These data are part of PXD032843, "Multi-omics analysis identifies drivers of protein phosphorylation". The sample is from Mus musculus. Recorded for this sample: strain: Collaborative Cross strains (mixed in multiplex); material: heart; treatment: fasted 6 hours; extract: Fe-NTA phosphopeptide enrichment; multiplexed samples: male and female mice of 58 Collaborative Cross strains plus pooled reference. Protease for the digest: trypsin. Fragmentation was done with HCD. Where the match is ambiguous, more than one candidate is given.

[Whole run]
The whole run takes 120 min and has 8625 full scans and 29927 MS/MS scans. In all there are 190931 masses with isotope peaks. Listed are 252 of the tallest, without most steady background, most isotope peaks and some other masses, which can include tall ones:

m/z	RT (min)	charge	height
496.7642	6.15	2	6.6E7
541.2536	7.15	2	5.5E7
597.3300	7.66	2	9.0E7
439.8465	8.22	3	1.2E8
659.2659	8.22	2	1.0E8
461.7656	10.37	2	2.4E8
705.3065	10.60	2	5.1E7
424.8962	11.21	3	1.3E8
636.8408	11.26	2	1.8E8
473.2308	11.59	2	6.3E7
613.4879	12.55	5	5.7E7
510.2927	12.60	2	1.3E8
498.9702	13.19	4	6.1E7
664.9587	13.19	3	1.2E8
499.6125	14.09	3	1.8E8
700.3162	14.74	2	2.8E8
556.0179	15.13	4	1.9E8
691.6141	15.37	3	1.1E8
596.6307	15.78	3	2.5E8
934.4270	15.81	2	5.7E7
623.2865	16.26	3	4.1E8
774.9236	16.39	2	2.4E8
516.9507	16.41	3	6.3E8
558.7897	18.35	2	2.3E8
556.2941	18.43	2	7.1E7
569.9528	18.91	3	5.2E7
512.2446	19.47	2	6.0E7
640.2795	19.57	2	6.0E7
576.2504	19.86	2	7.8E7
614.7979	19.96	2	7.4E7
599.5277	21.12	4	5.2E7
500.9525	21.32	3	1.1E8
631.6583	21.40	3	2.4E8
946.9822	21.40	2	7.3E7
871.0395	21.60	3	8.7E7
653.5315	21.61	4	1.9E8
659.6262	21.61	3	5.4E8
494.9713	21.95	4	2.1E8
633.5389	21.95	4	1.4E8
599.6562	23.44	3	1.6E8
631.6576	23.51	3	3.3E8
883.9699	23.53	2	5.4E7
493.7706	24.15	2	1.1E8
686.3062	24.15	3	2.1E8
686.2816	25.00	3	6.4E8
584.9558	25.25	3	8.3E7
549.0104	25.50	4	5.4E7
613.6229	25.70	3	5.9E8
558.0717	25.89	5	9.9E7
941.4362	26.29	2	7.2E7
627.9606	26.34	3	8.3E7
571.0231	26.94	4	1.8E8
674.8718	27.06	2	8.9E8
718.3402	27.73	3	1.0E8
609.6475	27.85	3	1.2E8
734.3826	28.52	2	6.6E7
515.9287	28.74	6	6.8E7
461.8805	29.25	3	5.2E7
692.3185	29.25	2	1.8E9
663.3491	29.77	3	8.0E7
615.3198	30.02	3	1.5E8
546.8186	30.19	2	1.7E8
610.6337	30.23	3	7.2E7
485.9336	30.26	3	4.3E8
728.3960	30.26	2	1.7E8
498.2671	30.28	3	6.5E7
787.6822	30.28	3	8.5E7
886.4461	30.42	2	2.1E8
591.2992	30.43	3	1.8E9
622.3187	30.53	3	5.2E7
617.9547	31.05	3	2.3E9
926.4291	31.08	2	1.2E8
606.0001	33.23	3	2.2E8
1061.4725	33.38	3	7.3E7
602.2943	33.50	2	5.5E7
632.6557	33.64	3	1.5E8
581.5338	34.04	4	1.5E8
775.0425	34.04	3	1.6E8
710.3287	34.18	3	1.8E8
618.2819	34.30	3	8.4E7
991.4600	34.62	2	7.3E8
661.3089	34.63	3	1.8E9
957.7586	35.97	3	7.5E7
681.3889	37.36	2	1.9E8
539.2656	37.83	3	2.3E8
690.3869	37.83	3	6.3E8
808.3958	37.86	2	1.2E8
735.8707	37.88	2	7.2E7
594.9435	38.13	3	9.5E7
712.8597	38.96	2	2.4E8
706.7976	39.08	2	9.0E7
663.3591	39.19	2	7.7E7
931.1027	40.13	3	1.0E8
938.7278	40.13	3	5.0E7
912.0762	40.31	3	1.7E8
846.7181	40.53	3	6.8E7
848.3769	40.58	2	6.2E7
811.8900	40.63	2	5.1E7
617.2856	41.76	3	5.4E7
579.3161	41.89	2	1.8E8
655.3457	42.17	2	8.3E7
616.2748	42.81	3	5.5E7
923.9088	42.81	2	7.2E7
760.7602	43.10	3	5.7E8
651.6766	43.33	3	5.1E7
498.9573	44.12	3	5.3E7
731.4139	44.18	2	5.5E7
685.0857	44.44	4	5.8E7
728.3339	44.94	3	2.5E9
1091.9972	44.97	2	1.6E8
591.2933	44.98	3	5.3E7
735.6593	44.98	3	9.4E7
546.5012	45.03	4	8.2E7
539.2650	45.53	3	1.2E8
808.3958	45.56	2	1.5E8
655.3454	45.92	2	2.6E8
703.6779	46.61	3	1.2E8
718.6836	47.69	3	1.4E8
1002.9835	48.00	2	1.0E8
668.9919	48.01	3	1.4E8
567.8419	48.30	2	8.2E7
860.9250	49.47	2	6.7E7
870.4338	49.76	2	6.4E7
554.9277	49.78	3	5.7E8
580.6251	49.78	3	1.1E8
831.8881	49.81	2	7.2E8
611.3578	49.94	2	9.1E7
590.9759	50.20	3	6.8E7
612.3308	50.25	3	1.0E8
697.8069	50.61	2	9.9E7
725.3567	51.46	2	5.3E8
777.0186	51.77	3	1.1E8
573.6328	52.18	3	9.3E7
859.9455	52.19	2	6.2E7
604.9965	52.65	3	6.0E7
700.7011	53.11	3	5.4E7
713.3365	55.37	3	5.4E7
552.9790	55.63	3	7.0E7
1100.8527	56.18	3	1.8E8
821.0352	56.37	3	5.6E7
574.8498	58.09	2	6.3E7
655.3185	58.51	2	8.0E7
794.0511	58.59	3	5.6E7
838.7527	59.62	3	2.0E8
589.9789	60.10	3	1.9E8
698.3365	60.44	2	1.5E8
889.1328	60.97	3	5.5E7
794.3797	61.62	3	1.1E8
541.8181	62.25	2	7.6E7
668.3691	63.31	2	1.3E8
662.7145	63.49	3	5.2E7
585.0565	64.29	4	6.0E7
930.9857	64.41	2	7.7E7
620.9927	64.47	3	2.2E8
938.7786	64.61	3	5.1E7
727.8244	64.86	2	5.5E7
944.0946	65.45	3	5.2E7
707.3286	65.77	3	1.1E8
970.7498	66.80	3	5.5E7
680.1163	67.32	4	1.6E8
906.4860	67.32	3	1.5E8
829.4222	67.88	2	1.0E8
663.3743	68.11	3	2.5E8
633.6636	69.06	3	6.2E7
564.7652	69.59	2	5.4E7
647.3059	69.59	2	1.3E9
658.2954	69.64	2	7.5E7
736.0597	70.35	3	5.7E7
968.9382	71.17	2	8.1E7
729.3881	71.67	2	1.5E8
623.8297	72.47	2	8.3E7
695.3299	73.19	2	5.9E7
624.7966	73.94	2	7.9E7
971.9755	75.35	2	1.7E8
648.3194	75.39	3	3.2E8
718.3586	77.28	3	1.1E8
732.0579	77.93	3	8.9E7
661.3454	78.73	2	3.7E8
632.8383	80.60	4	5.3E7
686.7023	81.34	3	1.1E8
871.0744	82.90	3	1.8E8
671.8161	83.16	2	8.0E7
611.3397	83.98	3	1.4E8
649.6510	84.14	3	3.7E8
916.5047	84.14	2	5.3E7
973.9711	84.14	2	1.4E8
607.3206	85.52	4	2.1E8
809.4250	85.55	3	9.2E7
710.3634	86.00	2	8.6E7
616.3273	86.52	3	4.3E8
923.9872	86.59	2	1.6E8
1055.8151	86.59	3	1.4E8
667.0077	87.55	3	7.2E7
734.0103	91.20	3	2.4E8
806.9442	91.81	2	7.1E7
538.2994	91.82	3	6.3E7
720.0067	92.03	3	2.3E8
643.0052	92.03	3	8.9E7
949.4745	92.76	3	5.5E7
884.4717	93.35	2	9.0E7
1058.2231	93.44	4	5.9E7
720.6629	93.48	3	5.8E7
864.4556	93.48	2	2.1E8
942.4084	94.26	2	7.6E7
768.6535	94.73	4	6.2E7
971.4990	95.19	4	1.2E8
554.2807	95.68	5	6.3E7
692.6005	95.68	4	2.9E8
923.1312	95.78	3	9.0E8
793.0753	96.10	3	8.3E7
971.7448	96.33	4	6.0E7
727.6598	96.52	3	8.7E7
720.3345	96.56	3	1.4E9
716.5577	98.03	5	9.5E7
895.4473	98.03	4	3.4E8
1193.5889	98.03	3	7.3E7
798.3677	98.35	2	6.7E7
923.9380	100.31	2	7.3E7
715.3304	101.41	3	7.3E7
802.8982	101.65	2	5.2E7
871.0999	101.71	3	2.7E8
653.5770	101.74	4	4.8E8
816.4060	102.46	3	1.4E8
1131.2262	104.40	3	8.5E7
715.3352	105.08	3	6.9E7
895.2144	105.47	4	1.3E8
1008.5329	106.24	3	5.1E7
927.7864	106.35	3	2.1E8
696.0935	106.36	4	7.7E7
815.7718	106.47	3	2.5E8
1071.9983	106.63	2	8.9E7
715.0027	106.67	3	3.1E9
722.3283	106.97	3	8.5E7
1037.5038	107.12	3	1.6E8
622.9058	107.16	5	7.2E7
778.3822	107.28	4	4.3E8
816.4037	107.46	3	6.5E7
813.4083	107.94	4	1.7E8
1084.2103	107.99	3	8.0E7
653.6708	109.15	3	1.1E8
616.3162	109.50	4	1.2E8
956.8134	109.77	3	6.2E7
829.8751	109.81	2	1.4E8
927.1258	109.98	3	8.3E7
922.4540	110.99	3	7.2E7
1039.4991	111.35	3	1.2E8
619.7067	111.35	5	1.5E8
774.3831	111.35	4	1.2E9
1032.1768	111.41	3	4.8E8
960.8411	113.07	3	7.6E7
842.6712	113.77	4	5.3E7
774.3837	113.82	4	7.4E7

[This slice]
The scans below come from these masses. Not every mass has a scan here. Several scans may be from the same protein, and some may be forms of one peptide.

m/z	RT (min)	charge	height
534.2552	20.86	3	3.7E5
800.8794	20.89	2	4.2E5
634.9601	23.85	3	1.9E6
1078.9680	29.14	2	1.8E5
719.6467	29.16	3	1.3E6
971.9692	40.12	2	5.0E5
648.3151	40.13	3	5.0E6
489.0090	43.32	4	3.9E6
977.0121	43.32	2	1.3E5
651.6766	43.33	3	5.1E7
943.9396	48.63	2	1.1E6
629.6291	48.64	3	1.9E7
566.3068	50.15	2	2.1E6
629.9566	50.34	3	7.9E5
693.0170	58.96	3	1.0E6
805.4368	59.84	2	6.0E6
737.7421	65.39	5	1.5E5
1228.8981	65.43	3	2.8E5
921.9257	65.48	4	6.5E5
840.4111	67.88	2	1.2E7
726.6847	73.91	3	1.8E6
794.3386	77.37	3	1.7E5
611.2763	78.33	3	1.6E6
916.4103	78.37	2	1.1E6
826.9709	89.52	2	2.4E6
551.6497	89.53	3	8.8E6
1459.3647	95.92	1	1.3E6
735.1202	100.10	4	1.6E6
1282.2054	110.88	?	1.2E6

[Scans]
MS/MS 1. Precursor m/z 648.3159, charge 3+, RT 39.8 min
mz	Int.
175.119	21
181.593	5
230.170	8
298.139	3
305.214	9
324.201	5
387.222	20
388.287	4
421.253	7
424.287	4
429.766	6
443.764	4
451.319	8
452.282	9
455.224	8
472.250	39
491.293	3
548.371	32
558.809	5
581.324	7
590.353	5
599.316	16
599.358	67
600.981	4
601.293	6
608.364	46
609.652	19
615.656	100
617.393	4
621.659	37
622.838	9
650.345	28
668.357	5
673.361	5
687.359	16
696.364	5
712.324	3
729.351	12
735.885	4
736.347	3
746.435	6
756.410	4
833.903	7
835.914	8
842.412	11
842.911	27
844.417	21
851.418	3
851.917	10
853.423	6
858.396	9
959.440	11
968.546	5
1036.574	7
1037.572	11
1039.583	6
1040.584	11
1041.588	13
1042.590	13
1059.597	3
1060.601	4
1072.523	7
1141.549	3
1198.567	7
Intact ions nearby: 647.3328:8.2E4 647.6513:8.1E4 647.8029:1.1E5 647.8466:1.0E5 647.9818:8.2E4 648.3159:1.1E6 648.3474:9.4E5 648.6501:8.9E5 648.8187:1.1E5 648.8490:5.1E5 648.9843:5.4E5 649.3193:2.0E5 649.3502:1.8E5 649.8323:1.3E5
Explained peaks:
175.119: y1
298.139: EPA internal
305.214: cleaved tag
324.201: b2(2+)
387.222: b4-H3PO4(2+)
443.764: b5-H3PO4(2+)
455.224: y4-NH3
472.250: y4
491.293: b1
558.809: b7-H3PO4(2+)
601.293: y5
615.656: precursor-H3PO4(3+)
622.838: b8-H3PO4(2+)
687.359: b9-H3PO4(2+)
712.324: y6-NH3
729.351: y6
735.885: b10-H3PO4(2+)
736.347: b9(2+)
858.396: y7
959.440: y8
1072.523: y9
1141.549: y10-H3PO4
1198.567: y11-H3PO4
Peptide matches:
  [TMTpro]-WRGS[Phospho]LTEQEPAER 99%
Source protein: Protein phosphatase 1 regulatory subunit 12B (Ppp1r12b, Q8BG95)

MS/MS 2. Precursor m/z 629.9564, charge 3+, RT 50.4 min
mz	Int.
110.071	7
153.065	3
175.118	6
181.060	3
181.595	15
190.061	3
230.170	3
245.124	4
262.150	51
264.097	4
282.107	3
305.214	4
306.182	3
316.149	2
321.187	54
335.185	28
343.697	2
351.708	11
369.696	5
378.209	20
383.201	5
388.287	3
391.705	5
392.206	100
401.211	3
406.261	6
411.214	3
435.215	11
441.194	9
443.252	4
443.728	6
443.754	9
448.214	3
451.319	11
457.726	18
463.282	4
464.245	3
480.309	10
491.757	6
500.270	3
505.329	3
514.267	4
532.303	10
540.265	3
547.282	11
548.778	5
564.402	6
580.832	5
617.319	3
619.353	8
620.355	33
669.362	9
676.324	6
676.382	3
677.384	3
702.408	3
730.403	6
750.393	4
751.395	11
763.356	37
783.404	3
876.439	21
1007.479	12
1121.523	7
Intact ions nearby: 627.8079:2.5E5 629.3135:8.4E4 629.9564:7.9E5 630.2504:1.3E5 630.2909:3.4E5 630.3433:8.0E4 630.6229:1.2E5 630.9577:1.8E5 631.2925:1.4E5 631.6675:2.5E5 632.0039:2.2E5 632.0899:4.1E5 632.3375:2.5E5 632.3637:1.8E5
Explained peaks:
110.071: imm. H
175.118: y1
245.124: y2-NH3
262.150: y2
305.214: cleaved tag
316.149: SEV internal
335.185: b4-H3PO4(2+)
392.206: b5-H3PO4(2+)
406.261: b1
441.194: b5(2+)
448.214: y4
457.726: b6-H3PO4(2+)
463.282: b2
514.267: b7-H3PO4(2+)
532.303: b3-H3PO4
547.282: y5
669.362: b4-H3PO4
676.324: y6
763.356: y7
783.404: b5-H3PO4
876.439: y8
1007.479: y9
1121.523: y10
Peptide matches:
  [TMTpro]-TGS[Phospho]HNMLSEVAN[Deamidated]SR 90%
Source protein: Protein phosphatase 1 regulatory subunit 12B (Ppp1r12b, Q8BG95)

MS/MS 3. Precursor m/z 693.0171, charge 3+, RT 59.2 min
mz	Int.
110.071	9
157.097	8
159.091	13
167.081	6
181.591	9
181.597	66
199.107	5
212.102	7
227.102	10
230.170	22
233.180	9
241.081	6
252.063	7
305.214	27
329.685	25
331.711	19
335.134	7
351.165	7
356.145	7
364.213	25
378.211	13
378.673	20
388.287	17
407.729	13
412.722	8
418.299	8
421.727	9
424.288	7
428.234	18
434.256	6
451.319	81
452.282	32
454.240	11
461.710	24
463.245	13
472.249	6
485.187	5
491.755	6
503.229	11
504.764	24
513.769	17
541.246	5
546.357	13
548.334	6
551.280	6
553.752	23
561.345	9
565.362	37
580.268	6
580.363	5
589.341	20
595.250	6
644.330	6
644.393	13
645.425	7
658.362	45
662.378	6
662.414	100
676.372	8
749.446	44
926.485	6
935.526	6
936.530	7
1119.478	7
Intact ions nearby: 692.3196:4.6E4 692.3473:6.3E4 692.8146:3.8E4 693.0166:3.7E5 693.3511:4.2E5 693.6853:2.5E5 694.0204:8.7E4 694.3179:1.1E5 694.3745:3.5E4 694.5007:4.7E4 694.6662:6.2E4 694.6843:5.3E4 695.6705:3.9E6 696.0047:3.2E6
Explained peaks:
110.071: imm. H
159.091: imm. W
212.102: PN internal
305.214: cleaved tag
329.685: b3-H3PO4(2+)
331.711: y3(2+)
378.211: b4-H3PO4(2+)
378.673: b3(2+)
421.727: b5-H3PO4(2+)
424.288: a1
451.319: y1
452.282: b1
461.710: b5-H2O(2+)
472.249: b6-H3PO4(2+)
548.334: y2-NH3
561.345: a2
565.362: y2
589.341: b2
658.362: b3-H3PO4
662.414: y3
749.446: y4
935.526: y5
936.530: y5+i
Peptide matches:
  [TMTpro]-FHS[Phospho]PSTTWSPNK[TMTpro] 99%
Source protein: MKIAA3013 protein (Scaf11, Q6ZPE9)

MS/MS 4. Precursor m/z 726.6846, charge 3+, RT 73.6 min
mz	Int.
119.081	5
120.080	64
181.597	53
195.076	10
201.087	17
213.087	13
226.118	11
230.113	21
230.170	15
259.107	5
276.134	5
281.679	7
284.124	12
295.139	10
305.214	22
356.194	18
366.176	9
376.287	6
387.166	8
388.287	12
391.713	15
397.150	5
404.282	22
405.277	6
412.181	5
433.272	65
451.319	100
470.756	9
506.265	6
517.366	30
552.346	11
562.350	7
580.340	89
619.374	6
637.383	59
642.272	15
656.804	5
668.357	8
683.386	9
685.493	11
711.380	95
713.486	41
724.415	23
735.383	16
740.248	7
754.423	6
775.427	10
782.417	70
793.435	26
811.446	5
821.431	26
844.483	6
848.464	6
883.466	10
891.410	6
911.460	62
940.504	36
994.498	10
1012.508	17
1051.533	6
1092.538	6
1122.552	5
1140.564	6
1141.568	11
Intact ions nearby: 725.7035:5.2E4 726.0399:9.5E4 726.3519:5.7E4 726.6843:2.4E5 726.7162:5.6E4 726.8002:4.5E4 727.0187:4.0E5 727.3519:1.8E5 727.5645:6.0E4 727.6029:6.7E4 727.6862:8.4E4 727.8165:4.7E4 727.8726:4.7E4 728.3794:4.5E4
Explained peaks:
120.080: imm. F
201.087: AE internal
230.113: TQ internal
276.134: QF internal
281.679: y2-H2O(2+)
305.214: cleaved tag
405.277: a1
433.272: b1
451.319: y1
470.756: y6-H3PO4(2+)
552.346: a2
562.350: y2-H2O
580.340: b2
619.374: y3-H2O
637.383: y3
683.386: a3
711.380: b3
724.415: y4
754.423: a4
782.417: b4
793.435: y5-H3PO4
883.466: a5
891.410: y5
911.460: b5
940.504: y6-H3PO4
994.498: b6-H2O
1012.508: b6
1122.552: b7-H2O
1140.564: b7
Peptide matches:
  [TMTpro]-QFMAETQFS[Phospho]SGEK[TMTpro] 98%
Source protein: Caprin-1 (Caprin1, Q60865)

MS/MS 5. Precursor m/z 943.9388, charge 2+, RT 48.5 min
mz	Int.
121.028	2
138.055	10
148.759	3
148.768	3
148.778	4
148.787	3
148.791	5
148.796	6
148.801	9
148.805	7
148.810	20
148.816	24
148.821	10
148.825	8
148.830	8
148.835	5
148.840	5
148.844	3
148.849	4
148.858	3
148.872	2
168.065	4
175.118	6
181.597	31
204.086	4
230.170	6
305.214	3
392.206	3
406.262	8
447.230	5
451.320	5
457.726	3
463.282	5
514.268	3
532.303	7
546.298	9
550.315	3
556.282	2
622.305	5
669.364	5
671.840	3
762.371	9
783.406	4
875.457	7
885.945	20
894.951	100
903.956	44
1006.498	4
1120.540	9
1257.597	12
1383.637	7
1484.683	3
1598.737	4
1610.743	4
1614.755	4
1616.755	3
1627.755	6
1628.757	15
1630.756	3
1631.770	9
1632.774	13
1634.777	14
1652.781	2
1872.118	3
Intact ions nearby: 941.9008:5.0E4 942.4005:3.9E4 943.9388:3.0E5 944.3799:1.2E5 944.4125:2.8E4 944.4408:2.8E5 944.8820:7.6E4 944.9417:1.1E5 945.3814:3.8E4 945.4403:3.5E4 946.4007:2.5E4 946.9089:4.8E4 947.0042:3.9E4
Relative to scan 2, the neutral mass is about 0.98 Da lighter. The peaks in common include scan 2's b1, b2 and y1. Shifted by that mass: scan 2's y4 to 447.230, y5 to 546.298, y7 to 762.371, y8 to 875.457, y9 to 1006.498.
Explained peaks:
175.118: y1
305.214: cleaved tag
406.262: b1
447.230: y4
463.282: b2
514.268: b7-H3PO4(2+)
532.303: b3-H3PO4
546.298: y5
622.305: b9-H3PO4(2+)
669.364: b4-H3PO4
671.840: b10-H3PO4(2+)
762.371: y7
783.406: b5-H3PO4
875.457: y8
894.951: precursor-H3PO4(2+)
1006.498: y9
1120.540: y10
1257.597: y11
1383.637: y13-H3PO4
Peptide matches:
  [TMTpro]-TGS[Phospho]HNMLSEVANSR 99%
Source protein: Protein phosphatase 1 regulatory subunit 12B (Ppp1r12b, Q8BG95)

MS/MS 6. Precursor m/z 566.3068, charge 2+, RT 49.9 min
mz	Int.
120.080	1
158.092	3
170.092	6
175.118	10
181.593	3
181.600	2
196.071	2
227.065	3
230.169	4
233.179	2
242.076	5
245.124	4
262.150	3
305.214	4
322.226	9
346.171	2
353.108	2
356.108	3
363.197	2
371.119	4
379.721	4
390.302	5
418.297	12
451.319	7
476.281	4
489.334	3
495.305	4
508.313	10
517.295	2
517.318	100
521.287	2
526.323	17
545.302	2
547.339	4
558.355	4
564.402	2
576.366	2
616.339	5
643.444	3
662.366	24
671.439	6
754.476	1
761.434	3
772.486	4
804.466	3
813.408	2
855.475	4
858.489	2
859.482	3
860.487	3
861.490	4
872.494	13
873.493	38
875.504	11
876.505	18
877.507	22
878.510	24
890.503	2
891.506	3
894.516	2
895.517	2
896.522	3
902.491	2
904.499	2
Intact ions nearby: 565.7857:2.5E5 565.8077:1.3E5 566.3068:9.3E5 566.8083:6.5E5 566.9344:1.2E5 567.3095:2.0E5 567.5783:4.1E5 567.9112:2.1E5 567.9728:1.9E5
Explained peaks:
158.092: y1-NH3
175.118: y1
245.124: y2-NH3
262.150: y2
305.214: cleaved tag
346.171: y3-NH3
363.197: y3
390.302: a1
418.297: b1
476.281: y4
489.334: b2
517.318: precursor-H3PO4(2+)
545.302: y5-H3PO4
558.355: b3-H3PO4
616.339: y6-H3PO4
671.439: b4-H3PO4
772.486: b5-H3PO4
Peptide matches:
  [TMTpro]-LAS[Phospho]LTSR 95%
Source protein: Protein phosphatase 1 regulatory subunit 12B (Ppp1r12b, Q8BG95) (or a close relative)

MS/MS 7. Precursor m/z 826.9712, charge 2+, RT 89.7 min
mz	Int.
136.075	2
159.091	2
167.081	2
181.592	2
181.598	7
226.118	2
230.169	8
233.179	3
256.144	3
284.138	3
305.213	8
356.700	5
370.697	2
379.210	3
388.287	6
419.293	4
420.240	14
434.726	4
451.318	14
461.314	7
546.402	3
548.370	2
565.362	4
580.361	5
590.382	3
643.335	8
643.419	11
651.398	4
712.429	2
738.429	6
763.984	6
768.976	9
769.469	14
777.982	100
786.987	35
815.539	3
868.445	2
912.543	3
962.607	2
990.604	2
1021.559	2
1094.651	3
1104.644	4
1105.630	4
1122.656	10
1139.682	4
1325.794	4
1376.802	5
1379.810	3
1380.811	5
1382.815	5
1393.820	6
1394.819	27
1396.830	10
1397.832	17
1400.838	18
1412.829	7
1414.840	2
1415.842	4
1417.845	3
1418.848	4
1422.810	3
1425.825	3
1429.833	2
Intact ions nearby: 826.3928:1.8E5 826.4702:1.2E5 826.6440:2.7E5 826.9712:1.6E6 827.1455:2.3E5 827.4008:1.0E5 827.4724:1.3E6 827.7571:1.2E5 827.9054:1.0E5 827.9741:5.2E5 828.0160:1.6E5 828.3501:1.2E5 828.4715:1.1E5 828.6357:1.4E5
Explained peaks:
305.213: cleaved tag
451.318: y1
461.314: b1
546.402: a2
565.362: y2
643.419: b3-H3PO4
712.429: y3
777.982: precursor-H3PO4(2+)
912.543: y5
990.604: b6-H3PO4
1094.651: y7-H3PO4
1104.644: b7-H3PO4
Peptide matches:
  [TMTpro]-RLS[Phospho]SLFNK[TMTpro] 95%
Source protein: Protein phosphatase 1 regulatory subunit 12B (Ppp1r12b, Q8BG95)

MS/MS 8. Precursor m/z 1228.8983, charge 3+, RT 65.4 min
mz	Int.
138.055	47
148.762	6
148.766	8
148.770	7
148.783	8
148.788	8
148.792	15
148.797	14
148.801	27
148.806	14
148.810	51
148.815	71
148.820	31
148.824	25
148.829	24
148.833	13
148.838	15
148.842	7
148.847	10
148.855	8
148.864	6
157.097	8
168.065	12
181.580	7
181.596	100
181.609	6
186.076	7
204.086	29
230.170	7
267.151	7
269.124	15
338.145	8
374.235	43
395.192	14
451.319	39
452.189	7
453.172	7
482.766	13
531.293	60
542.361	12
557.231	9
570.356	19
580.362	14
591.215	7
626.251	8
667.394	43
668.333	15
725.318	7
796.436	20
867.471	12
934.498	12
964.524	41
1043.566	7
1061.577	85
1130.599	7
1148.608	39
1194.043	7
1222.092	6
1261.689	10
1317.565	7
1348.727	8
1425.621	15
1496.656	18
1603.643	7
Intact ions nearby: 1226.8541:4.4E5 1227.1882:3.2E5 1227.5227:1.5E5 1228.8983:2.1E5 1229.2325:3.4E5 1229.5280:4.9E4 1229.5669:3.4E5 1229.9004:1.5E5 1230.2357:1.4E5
Explained peaks:
269.124: PGN internal
395.192: PPAE internal
451.319: y1
482.766: y6(2+)
531.293: y7(2+)
557.231: PGNSNS internal
570.356: b3-H3PO4
580.362: y2
667.394: y3
668.333: b3
796.436: y4
867.471: y5
934.498: b6-H3PO4
964.524: y6
1043.566: y7-H2O
1061.577: y7
1130.599: y8-H2O
1148.608: y8
1261.689: y9
1348.727: y10
1425.621: b10-H3PO4
1496.656: b11-H3PO4
Peptide matches:
  [TMTpro]-S[Phospho]PVSNYSEC[Carbamidomethyl]DAPGNSNSSVSISPPAESEK[TMTpro] 99%
Source protein: MKIAA3013 protein (Scaf11, Q6ZPE9)

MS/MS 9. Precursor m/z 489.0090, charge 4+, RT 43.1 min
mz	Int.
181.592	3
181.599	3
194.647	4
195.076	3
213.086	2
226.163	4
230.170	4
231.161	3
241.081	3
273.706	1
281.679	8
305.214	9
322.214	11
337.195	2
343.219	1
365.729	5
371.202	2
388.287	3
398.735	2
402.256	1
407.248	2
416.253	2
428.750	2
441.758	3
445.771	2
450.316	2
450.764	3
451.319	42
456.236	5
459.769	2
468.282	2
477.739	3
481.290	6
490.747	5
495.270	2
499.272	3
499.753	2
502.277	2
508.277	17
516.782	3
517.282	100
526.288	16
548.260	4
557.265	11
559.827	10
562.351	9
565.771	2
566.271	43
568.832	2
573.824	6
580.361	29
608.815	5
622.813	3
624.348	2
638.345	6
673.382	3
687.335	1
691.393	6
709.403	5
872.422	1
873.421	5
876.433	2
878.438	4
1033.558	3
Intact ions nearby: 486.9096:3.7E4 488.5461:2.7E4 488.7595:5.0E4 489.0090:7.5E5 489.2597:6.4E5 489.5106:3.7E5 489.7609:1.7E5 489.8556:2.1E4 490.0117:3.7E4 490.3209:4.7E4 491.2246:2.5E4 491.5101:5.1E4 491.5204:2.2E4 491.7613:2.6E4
Explained peaks:
226.163: y1(2+)
231.161: b1(2+)
281.679: y2-H2O(2+)
305.214: cleaved tag
322.214: b3-H3PO4(2+)
365.729: b4-H3PO4(2+)
371.202: b3(2+)
416.253: b5-H3PO4(2+)
451.319: y1
456.236: b5-H2O(2+)
459.769: b6-H3PO4(2+)
499.753: b6-H2O(2+)
517.282: b7-H3PO4(2+)
557.265: b7-H2O(2+)
562.351: y2-H2O
566.271: b7(2+)
573.824: b8-H3PO4(2+)
580.361: y2
622.813: b8(2+)
638.345: b9-H3PO4(2+)
687.335: b9(2+)
691.393: y3-H2O
709.403: y3
1033.558: b7-H3PO4
Peptide matches:
  [TMTpro]-RLS[Phospho]STSDIEEK[TMTpro] 95%
Source protein: Protein phosphatase 1 regulatory subunit 12B (Ppp1r12b, Q8BG95)

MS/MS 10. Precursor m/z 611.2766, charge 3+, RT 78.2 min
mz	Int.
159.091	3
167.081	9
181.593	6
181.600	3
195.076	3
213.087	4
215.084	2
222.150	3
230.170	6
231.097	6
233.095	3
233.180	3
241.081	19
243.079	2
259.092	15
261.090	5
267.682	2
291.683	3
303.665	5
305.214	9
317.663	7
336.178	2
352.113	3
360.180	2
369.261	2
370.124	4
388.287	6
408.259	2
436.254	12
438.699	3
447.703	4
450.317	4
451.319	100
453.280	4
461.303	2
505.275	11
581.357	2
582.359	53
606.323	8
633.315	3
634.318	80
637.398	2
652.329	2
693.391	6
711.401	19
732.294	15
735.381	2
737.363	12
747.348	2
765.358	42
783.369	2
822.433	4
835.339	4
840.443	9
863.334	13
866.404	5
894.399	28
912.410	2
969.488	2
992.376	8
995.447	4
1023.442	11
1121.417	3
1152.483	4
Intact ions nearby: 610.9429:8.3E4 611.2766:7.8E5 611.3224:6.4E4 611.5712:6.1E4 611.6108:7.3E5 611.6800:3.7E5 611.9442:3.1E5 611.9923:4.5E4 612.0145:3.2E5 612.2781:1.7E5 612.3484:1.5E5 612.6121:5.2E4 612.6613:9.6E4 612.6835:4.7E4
Explained peaks:
231.097: EE-CO internal
233.095: EM-CO internal
241.081: EE-H2O internal
243.079: EM-H2O internal
259.092: EE internal
261.090: EM internal
291.683: y2(2+)
305.214: cleaved tag
408.259: a1
436.254: b1
451.319: y1
505.275: b2-H3PO4
582.359: y2
634.318: b3-H3PO4
693.391: y3-H2O
711.401: y3
732.294: b3
765.358: b4-H3PO4
822.433: y4-H2O
835.339: a4
840.443: y4
863.334: b4
894.399: b5-H3PO4
969.488: y5
992.376: b5
1023.442: b6-H3PO4
1121.417: b6
1152.483: b7-H3PO4
Peptide matches:
  [TMTpro]-MS[Phospho]EMEEEMK[TMTpro] 99%
Source protein: Protein phosphatase 1 regulatory subunit 12B (Ppp1r12b, Q8BG95)

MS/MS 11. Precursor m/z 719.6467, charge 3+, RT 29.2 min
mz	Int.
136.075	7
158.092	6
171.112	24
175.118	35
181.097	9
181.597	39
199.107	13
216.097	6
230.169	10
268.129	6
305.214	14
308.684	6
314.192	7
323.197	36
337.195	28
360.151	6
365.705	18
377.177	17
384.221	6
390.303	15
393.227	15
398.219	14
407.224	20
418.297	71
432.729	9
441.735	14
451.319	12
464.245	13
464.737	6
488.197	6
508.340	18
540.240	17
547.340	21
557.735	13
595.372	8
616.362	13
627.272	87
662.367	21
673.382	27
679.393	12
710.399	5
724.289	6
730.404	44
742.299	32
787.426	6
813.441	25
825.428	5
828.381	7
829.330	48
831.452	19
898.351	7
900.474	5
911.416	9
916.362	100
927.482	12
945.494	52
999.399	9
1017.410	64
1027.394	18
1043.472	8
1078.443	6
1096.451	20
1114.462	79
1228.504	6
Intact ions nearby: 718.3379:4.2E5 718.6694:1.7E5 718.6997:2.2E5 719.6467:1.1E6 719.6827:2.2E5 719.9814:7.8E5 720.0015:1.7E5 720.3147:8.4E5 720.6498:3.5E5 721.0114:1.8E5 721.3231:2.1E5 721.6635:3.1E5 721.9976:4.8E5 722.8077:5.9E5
Explained peaks:
136.075: imm. Y
158.092: y1-NH3
171.112: PT-CO internal
175.118: y1
181.097: PT-H2O internal
199.107: PT internal
216.097: TN internal
305.214: cleaved tag
360.151: y3-NH3
377.177: y3
390.303: a1
418.297: b1
488.197: PTSSD internal
540.240: y4
547.340: b2
557.735: y10(2+)
616.362: b3-H3PO4
627.272: y5
673.382: b4-H3PO4
724.289: y6-H2O
730.404: b5-H3PO4
742.299: y6
828.381: b5
829.330: y7
831.452: b6-H3PO4
898.351: y8-H2O
911.416: b6-H2O
916.362: y8
945.494: b7-H3PO4
999.399: y9-H2O
1017.410: y9
1043.472: b7
1096.451: y10-H2O
1114.462: y10
1228.504: y11
Peptide matches:
  [TMTpro]-LES[Phospho]GGTNPTSSDSYSDR 99%
Source protein: Protein phosphatase 1 regulatory subunit 12B (Ppp1r12b, Q8BG95)

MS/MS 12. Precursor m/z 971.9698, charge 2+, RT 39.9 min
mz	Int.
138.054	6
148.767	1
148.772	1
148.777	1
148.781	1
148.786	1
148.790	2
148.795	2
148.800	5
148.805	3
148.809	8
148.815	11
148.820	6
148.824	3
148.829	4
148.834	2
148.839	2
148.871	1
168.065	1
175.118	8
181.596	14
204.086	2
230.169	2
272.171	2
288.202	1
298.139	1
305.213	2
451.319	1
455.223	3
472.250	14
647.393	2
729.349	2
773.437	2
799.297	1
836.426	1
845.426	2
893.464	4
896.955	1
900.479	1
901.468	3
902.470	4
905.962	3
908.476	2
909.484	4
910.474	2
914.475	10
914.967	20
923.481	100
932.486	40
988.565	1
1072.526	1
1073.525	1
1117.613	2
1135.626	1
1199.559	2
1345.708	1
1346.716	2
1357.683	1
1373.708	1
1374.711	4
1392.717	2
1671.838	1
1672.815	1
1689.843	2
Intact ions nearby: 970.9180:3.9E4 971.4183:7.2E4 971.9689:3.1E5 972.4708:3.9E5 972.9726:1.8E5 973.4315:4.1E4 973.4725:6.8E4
The same neutral mass as scan 1, at another charge and at about the same time. Recurring here: scan 1's y1, y4, y6 and y9.
Explained peaks:
175.118: y1
305.213: cleaved tag
455.223: y4-NH3
472.250: y4
647.393: b2
729.349: y6
773.437: b4-H3PO4
1072.526: y9
1073.525: y9+i
1373.708: b9-H3PO4
Peptide matches:
  [TMTpro]-WRGS[Phospho]LTEQEPAER 90%
Source protein: Protein phosphatase 1 regulatory subunit 12B (Ppp1r12b, Q8BG95)

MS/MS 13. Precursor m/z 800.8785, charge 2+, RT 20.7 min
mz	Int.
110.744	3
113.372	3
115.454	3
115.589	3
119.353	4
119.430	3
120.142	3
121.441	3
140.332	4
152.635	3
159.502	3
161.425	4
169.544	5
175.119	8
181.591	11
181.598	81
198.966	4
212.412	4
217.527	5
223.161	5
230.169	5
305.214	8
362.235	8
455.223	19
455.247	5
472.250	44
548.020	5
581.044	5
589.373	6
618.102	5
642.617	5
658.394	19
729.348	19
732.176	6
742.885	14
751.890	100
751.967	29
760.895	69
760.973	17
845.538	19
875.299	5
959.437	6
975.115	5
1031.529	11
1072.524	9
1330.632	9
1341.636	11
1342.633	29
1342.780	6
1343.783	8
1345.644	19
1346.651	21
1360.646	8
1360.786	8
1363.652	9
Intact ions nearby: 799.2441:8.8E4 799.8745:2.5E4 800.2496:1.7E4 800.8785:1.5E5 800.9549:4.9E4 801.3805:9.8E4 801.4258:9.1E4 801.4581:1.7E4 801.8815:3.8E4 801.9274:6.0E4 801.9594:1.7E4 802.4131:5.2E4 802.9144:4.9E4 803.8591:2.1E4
Against scan 12, the neutral mass is about 342.18 Da lighter. Shared peaks include scan 12's y1, y4, y6 and y9.
Explained peaks:
175.119: y1
305.214: cleaved tag
362.235: b1
455.223: y4-NH3
472.250: y4
729.348: y6
751.890: precursor-H3PO4(2+)
959.437: y8
1031.529: b7-H3PO4
1072.524: y9
Peptide matches:
  [TMTpro]-GS[Phospho]LTEQEPAER 98%
Source protein: Protein phosphatase 1 regulatory subunit 12B (Ppp1r12b, Q8BG95)

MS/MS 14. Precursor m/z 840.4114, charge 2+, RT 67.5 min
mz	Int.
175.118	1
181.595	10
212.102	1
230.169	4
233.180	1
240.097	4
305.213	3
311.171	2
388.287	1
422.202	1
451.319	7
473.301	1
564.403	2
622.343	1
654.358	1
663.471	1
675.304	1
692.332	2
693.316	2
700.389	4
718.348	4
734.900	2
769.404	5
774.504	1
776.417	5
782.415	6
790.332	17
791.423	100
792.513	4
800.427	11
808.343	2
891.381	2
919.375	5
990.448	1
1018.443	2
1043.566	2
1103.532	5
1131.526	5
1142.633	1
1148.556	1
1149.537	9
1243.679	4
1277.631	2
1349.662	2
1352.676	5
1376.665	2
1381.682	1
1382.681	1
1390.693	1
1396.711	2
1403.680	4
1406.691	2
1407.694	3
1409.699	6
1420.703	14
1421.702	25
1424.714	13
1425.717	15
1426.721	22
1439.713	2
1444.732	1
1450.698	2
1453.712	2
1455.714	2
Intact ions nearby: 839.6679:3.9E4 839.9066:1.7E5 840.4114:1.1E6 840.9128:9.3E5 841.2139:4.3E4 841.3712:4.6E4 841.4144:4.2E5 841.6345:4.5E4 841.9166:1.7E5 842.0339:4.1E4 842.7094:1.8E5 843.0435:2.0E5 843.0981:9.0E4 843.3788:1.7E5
Explained peaks: no ion series assigned
Peptide matches: none found

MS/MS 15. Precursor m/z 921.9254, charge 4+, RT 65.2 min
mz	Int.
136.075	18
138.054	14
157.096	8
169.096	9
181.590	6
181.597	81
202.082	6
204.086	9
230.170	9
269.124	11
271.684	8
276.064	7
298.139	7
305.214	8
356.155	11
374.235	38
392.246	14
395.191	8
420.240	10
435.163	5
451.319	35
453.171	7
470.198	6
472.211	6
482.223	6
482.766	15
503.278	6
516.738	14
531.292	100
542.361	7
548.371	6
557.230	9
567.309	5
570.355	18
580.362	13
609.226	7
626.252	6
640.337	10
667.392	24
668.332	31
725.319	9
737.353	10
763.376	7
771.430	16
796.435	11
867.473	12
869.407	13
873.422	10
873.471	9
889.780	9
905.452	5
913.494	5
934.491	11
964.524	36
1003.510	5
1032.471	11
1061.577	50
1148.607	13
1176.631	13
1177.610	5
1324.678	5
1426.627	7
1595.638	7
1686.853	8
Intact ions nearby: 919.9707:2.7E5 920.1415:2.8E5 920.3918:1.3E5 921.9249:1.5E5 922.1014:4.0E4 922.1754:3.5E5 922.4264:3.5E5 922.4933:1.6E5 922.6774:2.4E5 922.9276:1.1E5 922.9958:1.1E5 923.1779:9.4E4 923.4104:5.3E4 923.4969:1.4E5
The same neutral mass as scan 8, at another charge and at about the same time. Recurring here: scan 8's y3, y4, y5, y6, y6(2+), y7, y7(2+) and y8.
Explained peaks:
136.075: imm. Y
169.096: AP internal
202.082: SN internal
269.124: PGN internal
276.064: C[Carbamidomethyl]D internal
298.139: PAE internal
305.214: cleaved tag
356.155: PGNS internal
395.191: PPAE internal
451.319: y1
470.198: PGNSN internal
472.211: b1
482.223: PPAES internal
482.766: y6(2+)
531.292: y7(2+)
557.230: PGNSNS internal
570.355: b3-H3PO4
580.362: y2
640.337: a3
667.392: y3
668.332: b3
737.353: b4-H2O
771.430: b5-H3PO4
796.435: y4
867.473: y5
869.407: b5
934.491: b6-H3PO4
964.524: y6
1032.471: b6
1061.577: y7
1148.607: y8
Peptide matches:
  [TMTpro]-S[Phospho]PVSNYSEC[Carbamidomethyl]DAPGNSNSSVSISPPAESEK[TMTpro] 90%
Source protein: MKIAA3013 protein (Scaf11, Q6ZPE9)

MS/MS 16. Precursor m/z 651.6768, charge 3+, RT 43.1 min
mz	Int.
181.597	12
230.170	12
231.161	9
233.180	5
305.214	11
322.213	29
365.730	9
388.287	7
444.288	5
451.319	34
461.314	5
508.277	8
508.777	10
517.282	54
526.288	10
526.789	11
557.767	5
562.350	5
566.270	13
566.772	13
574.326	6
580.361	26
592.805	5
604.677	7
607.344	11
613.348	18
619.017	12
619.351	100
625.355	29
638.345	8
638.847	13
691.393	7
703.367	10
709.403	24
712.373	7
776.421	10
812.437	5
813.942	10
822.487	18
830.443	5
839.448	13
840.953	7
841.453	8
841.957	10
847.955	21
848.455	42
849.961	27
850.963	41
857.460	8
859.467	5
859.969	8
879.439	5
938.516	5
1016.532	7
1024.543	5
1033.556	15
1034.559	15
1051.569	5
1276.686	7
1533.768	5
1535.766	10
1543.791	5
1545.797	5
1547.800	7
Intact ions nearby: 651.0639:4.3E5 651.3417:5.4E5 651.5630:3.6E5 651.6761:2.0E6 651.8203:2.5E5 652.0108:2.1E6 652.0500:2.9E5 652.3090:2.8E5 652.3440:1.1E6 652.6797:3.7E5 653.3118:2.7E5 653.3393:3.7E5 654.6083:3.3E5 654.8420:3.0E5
Same neutral mass as scan 9, in a different charge state and at about the same time. Recurring here: scan 9's b1(2+), b7(2+), y1, y2 and y3.
Explained peaks:
231.161: b1(2+)
305.214: cleaved tag
322.213: b3-H3PO4(2+)
365.730: b4-H3PO4(2+)
451.319: y1
461.314: b1
517.282: b7-H3PO4(2+)
562.350: y2-H2O
566.270: b7(2+)
566.772: b7(2+)+i
580.361: y2
619.017: precursor-H3PO4(3+)
638.345: b9-H3PO4(2+)
638.847: b9-H3PO4(2+)+i
691.393: y3-H2O
709.403: y3
822.487: y4
1024.543: y6
1033.556: b7-H3PO4
1034.559: b7-H3PO4+i
Peptide matches:
  [TMTpro]-RLS[Phospho]STSDIEEK[TMTpro] 95%
Source protein: Protein phosphatase 1 regulatory subunit 12B (Ppp1r12b, Q8BG95)

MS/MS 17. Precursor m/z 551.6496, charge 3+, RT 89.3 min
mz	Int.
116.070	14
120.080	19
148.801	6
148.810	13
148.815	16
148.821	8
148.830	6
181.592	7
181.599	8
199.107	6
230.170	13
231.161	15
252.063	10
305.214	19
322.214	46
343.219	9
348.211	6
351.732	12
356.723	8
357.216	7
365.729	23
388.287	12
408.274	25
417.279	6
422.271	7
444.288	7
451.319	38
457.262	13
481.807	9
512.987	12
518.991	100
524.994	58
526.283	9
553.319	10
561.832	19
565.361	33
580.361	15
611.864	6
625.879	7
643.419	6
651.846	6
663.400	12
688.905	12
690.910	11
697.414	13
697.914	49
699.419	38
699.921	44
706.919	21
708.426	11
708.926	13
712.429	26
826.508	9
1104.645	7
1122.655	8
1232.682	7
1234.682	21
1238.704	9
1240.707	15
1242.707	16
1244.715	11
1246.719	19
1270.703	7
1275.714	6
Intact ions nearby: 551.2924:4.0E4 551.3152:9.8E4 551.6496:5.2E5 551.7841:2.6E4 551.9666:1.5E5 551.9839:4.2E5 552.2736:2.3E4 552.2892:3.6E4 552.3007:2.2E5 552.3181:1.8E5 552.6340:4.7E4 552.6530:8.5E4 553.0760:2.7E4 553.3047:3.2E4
Same neutral mass as scan 7, at another charge and at about the same time. Shared peaks include scan 7's y1, y2 and y3.
Explained peaks:
120.080: imm. F
231.161: b1(2+)
305.214: cleaved tag
322.214: b3-H3PO4(2+)
365.729: b4-H3PO4(2+)
422.271: b5-H3PO4(2+)
451.319: y1
518.991: precursor-H3PO4(3+)
565.361: y2
643.419: b3-H3PO4
712.429: y3
1104.645: b7-H3PO4
Peptide matches:
  [TMTpro]-RLS[Phospho]SLFNK[TMTpro] 95%
Source protein: Protein phosphatase 1 regulatory subunit 12B (Ppp1r12b, Q8BG95)

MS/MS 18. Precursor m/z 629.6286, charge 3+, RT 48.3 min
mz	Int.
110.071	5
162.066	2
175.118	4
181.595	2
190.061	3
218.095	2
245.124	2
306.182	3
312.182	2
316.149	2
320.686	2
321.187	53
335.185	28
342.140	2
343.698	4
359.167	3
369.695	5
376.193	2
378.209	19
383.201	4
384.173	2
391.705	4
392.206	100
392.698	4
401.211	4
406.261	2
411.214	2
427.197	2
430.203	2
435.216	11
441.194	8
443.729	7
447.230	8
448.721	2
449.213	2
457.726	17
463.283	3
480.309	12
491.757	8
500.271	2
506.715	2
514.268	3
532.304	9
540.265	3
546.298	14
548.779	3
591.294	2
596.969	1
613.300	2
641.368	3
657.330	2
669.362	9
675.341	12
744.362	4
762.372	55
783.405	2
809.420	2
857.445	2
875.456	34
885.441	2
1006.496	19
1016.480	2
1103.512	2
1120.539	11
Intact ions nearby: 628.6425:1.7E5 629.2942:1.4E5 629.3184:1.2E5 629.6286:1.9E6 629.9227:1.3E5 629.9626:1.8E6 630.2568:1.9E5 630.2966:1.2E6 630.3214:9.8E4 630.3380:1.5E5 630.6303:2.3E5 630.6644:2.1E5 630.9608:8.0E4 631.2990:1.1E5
Same neutral mass as scan 5, in a different charge state and at about the same time. Recurring here: scan 5's b2, y1, y4, y5, y7, y8, y9 and y10.
Explained peaks:
110.071: imm. H
175.118: y1
245.124: y2-NH3
316.149: SEV internal
335.185: b4-H3PO4(2+)
359.167: y3-NH3
376.193: y3
384.173: b4(2+)
392.206: b5-H3PO4(2+)
406.261: b1
430.203: y4-NH3
441.194: b5(2+)
447.230: y4
457.726: b6-H3PO4(2+)
463.283: b2
506.715: b6(2+)
514.268: b7-H3PO4(2+)
532.304: b3-H3PO4
546.298: y5
596.969: precursor-H3PO4(3+)
657.330: y6-H2O
669.362: b4-H3PO4
675.341: y6
744.362: y7-H2O
762.372: y7
783.405: b5-H3PO4
857.445: y8-H2O
875.456: y8
1006.496: y9
1103.512: y10-NH3
1120.539: y10
Peptide matches:
  [TMTpro]-TGS[Phospho]HNMLSEVANSR 98%
Source protein: Protein phosphatase 1 regulatory subunit 12B (Ppp1r12b, Q8BG95)

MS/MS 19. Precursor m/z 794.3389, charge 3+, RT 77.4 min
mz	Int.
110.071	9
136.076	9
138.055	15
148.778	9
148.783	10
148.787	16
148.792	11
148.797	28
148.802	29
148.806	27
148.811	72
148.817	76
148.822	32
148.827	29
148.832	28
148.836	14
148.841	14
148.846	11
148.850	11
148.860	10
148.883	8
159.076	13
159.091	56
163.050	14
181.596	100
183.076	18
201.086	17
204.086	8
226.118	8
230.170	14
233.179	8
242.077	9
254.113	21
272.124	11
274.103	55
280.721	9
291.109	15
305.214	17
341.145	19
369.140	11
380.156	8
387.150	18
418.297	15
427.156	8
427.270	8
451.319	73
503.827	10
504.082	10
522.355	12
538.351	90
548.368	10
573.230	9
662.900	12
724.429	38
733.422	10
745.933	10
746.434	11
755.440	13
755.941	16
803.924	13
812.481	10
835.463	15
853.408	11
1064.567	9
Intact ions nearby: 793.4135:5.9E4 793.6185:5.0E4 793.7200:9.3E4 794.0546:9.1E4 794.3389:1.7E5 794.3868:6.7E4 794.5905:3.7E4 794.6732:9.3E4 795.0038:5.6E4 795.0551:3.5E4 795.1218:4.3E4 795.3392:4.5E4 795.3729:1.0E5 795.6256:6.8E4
Explained peaks:
136.076: imm. Y
159.091: imm. W
183.076: b2-H2O
201.086: b2
254.113: b3-H2O
272.124: b3
274.103: SAD internal
305.214: cleaved tag
341.145: PDQ internal
369.140: b4-H2O
387.150: b4
451.319: y1
538.351: y2
573.230: b5
724.429: y3
835.463: y4-NH3
1064.567: y6
Peptide matches:
  [Acetyl]-ASADWGYGS[Phospho]ENGPDQWSK[TMTpro] 65%
  [Acetyl]-ASADWGY[Phospho]GSENGPDQWSK[TMTpro] 25%
The peaks do not settle the modification site.
Source protein: Carbonic anhydrase 1 (Ca1, P13634)

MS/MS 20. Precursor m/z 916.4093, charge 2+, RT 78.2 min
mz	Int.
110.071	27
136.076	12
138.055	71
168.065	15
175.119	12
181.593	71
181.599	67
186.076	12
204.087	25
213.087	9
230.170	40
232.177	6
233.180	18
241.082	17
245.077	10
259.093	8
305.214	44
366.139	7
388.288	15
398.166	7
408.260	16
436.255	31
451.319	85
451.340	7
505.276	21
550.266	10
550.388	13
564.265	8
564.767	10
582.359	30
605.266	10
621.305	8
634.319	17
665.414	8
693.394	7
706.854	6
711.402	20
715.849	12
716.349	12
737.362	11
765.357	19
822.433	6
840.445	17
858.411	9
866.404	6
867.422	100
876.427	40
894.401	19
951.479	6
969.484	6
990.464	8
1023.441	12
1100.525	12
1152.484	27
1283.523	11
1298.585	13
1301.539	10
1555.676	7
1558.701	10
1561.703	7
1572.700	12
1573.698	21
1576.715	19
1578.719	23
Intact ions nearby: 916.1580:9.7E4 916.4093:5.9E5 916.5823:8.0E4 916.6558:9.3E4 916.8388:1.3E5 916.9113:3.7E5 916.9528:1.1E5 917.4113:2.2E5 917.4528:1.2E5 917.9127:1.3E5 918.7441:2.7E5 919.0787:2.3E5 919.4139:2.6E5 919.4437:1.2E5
The same neutral mass as scan 10, at another charge and at about the same time. The peaks in common include scan 10's b1, y1, y2, y3, y4 and y5.
Explained peaks:
305.214: cleaved tag
408.260: a1
436.255: b1
451.319: y1
505.276: b2-H3PO4
582.359: y2
634.319: b3-H3PO4
693.394: y3-H2O
711.402: y3
765.357: b4-H3PO4
822.433: y4-H2O
840.445: y4
867.422: precursor-H3PO4(2+)
894.401: b5-H3PO4
951.479: y5-H2O
969.484: y5
1023.441: b6-H3PO4
1100.525: y6
1152.484: b7-H3PO4
1283.523: b8-H3PO4
1298.585: y8-H3PO4
Peptide matches:
  [TMTpro]-MS[Phospho]EMEEEMK[TMTpro] 99%
Source protein: Protein phosphatase 1 regulatory subunit 12B (Ppp1r12b, Q8BG95)

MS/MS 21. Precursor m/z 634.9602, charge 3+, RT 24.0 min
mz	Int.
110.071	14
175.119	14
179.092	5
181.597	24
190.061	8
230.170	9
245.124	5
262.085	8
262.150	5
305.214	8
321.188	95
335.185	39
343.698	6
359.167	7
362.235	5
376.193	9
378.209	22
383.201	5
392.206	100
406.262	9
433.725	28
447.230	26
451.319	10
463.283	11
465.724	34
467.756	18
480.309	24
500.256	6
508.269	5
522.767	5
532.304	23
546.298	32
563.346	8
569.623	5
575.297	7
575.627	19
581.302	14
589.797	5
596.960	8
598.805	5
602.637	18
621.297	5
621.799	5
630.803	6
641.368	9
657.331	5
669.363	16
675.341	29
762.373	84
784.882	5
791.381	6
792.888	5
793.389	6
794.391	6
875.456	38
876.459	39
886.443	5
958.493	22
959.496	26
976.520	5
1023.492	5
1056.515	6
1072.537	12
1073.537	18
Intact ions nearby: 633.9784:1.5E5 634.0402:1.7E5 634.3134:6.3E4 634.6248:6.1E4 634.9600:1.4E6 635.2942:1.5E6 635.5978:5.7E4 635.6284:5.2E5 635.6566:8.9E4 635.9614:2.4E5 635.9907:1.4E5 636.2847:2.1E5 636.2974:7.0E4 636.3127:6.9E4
Relative to scan 18, the neutral mass is about 15.99 Da heavier. Recurring here: scan 18's b2, y1, y3, y4, y5, y6, y7 and y8.
Explained peaks:
110.071: imm. H
175.119: y1
245.124: y2-NH3
262.085: NM[Oxidation] internal
262.150: y2
305.214: cleaved tag
335.185: b4-H3PO4(2+)
359.167: y3-NH3
376.193: y3
392.206: b5-H3PO4(2+)
406.262: b1
447.230: y4
463.283: b2
465.724: b6-H3PO4(2+)
532.304: b3-H3PO4
546.298: y5
657.331: y6-H2O
669.363: b4-H3PO4
675.341: y6
762.373: y7
875.456: y8
876.459: y8+i
958.493: y9-CH4SO
959.496: y9-CH4SO+i
1072.537: y10-CH4SO
Peptide matches:
  [TMTpro]-TGS[Phospho]HNM[Oxidation]LSEVANSR 99%
Source protein: Protein phosphatase 1 regulatory subunit 12B (Ppp1r12b, Q8BG95)

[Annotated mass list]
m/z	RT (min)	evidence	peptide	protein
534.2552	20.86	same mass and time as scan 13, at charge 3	[TMTpro]-GS[Phospho]LTEQEPAER	Ppp1r12b
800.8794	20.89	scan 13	[TMTpro]-GS[Phospho]LTEQEPAER	Ppp1r12b
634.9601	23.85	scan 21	[TMTpro]-TGS[Phospho]HNM[Oxidation]LSEVANSR	Ppp1r12b
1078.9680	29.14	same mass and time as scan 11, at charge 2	[TMTpro]-LES[Phospho]GGTNPTSSDSYSDR	Ppp1r12b
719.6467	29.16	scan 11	[TMTpro]-LES[Phospho]GGTNPTSSDSYSDR	Ppp1r12b
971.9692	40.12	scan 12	[TMTpro]-WRGS[Phospho]LTEQEPAER	Ppp1r12b
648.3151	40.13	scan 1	[TMTpro]-WRGS[Phospho]LTEQEPAER	Ppp1r12b
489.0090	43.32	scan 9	[TMTpro]-RLS[Phospho]STSDIEEK[TMTpro]	Ppp1r12b
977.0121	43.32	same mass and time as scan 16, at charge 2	[TMTpro]-RLS[Phospho]STSDIEEK[TMTpro]	Ppp1r12b
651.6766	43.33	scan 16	[TMTpro]-RLS[Phospho]STSDIEEK[TMTpro]	Ppp1r12b
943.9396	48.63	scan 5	[TMTpro]-TGS[Phospho]HNMLSEVANSR	Ppp1r12b
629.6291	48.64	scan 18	[TMTpro]-TGS[Phospho]HNMLSEVANSR	Ppp1r12b
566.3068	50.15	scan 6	[TMTpro]-LAS[Phospho]LTSR	Ppp1r12b (or a close relative)
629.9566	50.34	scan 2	[TMTpro]-TGS[Phospho]HNMLSEVAN[Deamidated]SR	Ppp1r12b
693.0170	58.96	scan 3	[TMTpro]-FHS[Phospho]PSTTWSPNK[TMTpro]	Scaf11
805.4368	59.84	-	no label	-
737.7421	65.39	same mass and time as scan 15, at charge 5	[TMTpro]-S[Phospho]PVSNYSEC[Carbamidomethyl]DAPGNSNSSVSISPPAESEK[TMTpro]	Scaf11
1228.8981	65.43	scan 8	[TMTpro]-S[Phospho]PVSNYSEC[Carbamidomethyl]DAPGNSNSSVSISPPAESEK[TMTpro]	Scaf11
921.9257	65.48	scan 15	[TMTpro]-S[Phospho]PVSNYSEC[Carbamidomethyl]DAPGNSNSSVSISPPAESEK[TMTpro]	Scaf11
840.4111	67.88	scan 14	no label	-
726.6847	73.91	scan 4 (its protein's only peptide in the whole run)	[TMTpro]-QFMAETQFS[Phospho]SGEK[TMTpro]	Caprin1 (rests on one peptide)
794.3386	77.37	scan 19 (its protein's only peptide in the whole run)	[Acetyl]-ASADWGYGS[Phospho]ENGPDQWSK[TMTpro] (site uncertain)	Ca1 (rests on one peptide)
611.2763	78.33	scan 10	[TMTpro]-MS[Phospho]EMEEEMK[TMTpro]	Ppp1r12b
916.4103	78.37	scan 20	[TMTpro]-MS[Phospho]EMEEEMK[TMTpro]	Ppp1r12b
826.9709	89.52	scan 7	[TMTpro]-RLS[Phospho]SLFNK[TMTpro]	Ppp1r12b
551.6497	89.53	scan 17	[TMTpro]-RLS[Phospho]SLFNK[TMTpro]	Ppp1r12b
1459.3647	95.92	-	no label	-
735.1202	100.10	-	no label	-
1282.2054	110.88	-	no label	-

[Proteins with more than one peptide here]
- Scans 1, 2, 5, 6, 7, 9, 10, 11, 12, 13, 16, 17, 18, 20 and 21: 8 peptides of Protein phosphatase 1 regulatory subunit 12B (Ppp1r12b, Q8BG95). These scans cover residues 26-38, 418-425, 444-457, 500-510, 831-847, 861-867 and 940-948 of its 976 residues. 1 of the peptides could also come from a close relative.
- Scans 3, 8 and 15: 2 peptides of MKIAA3013 protein (Scaf11, Q6ZPE9). These scans cover residues 363-391 and 846-857 of its 1461 residues.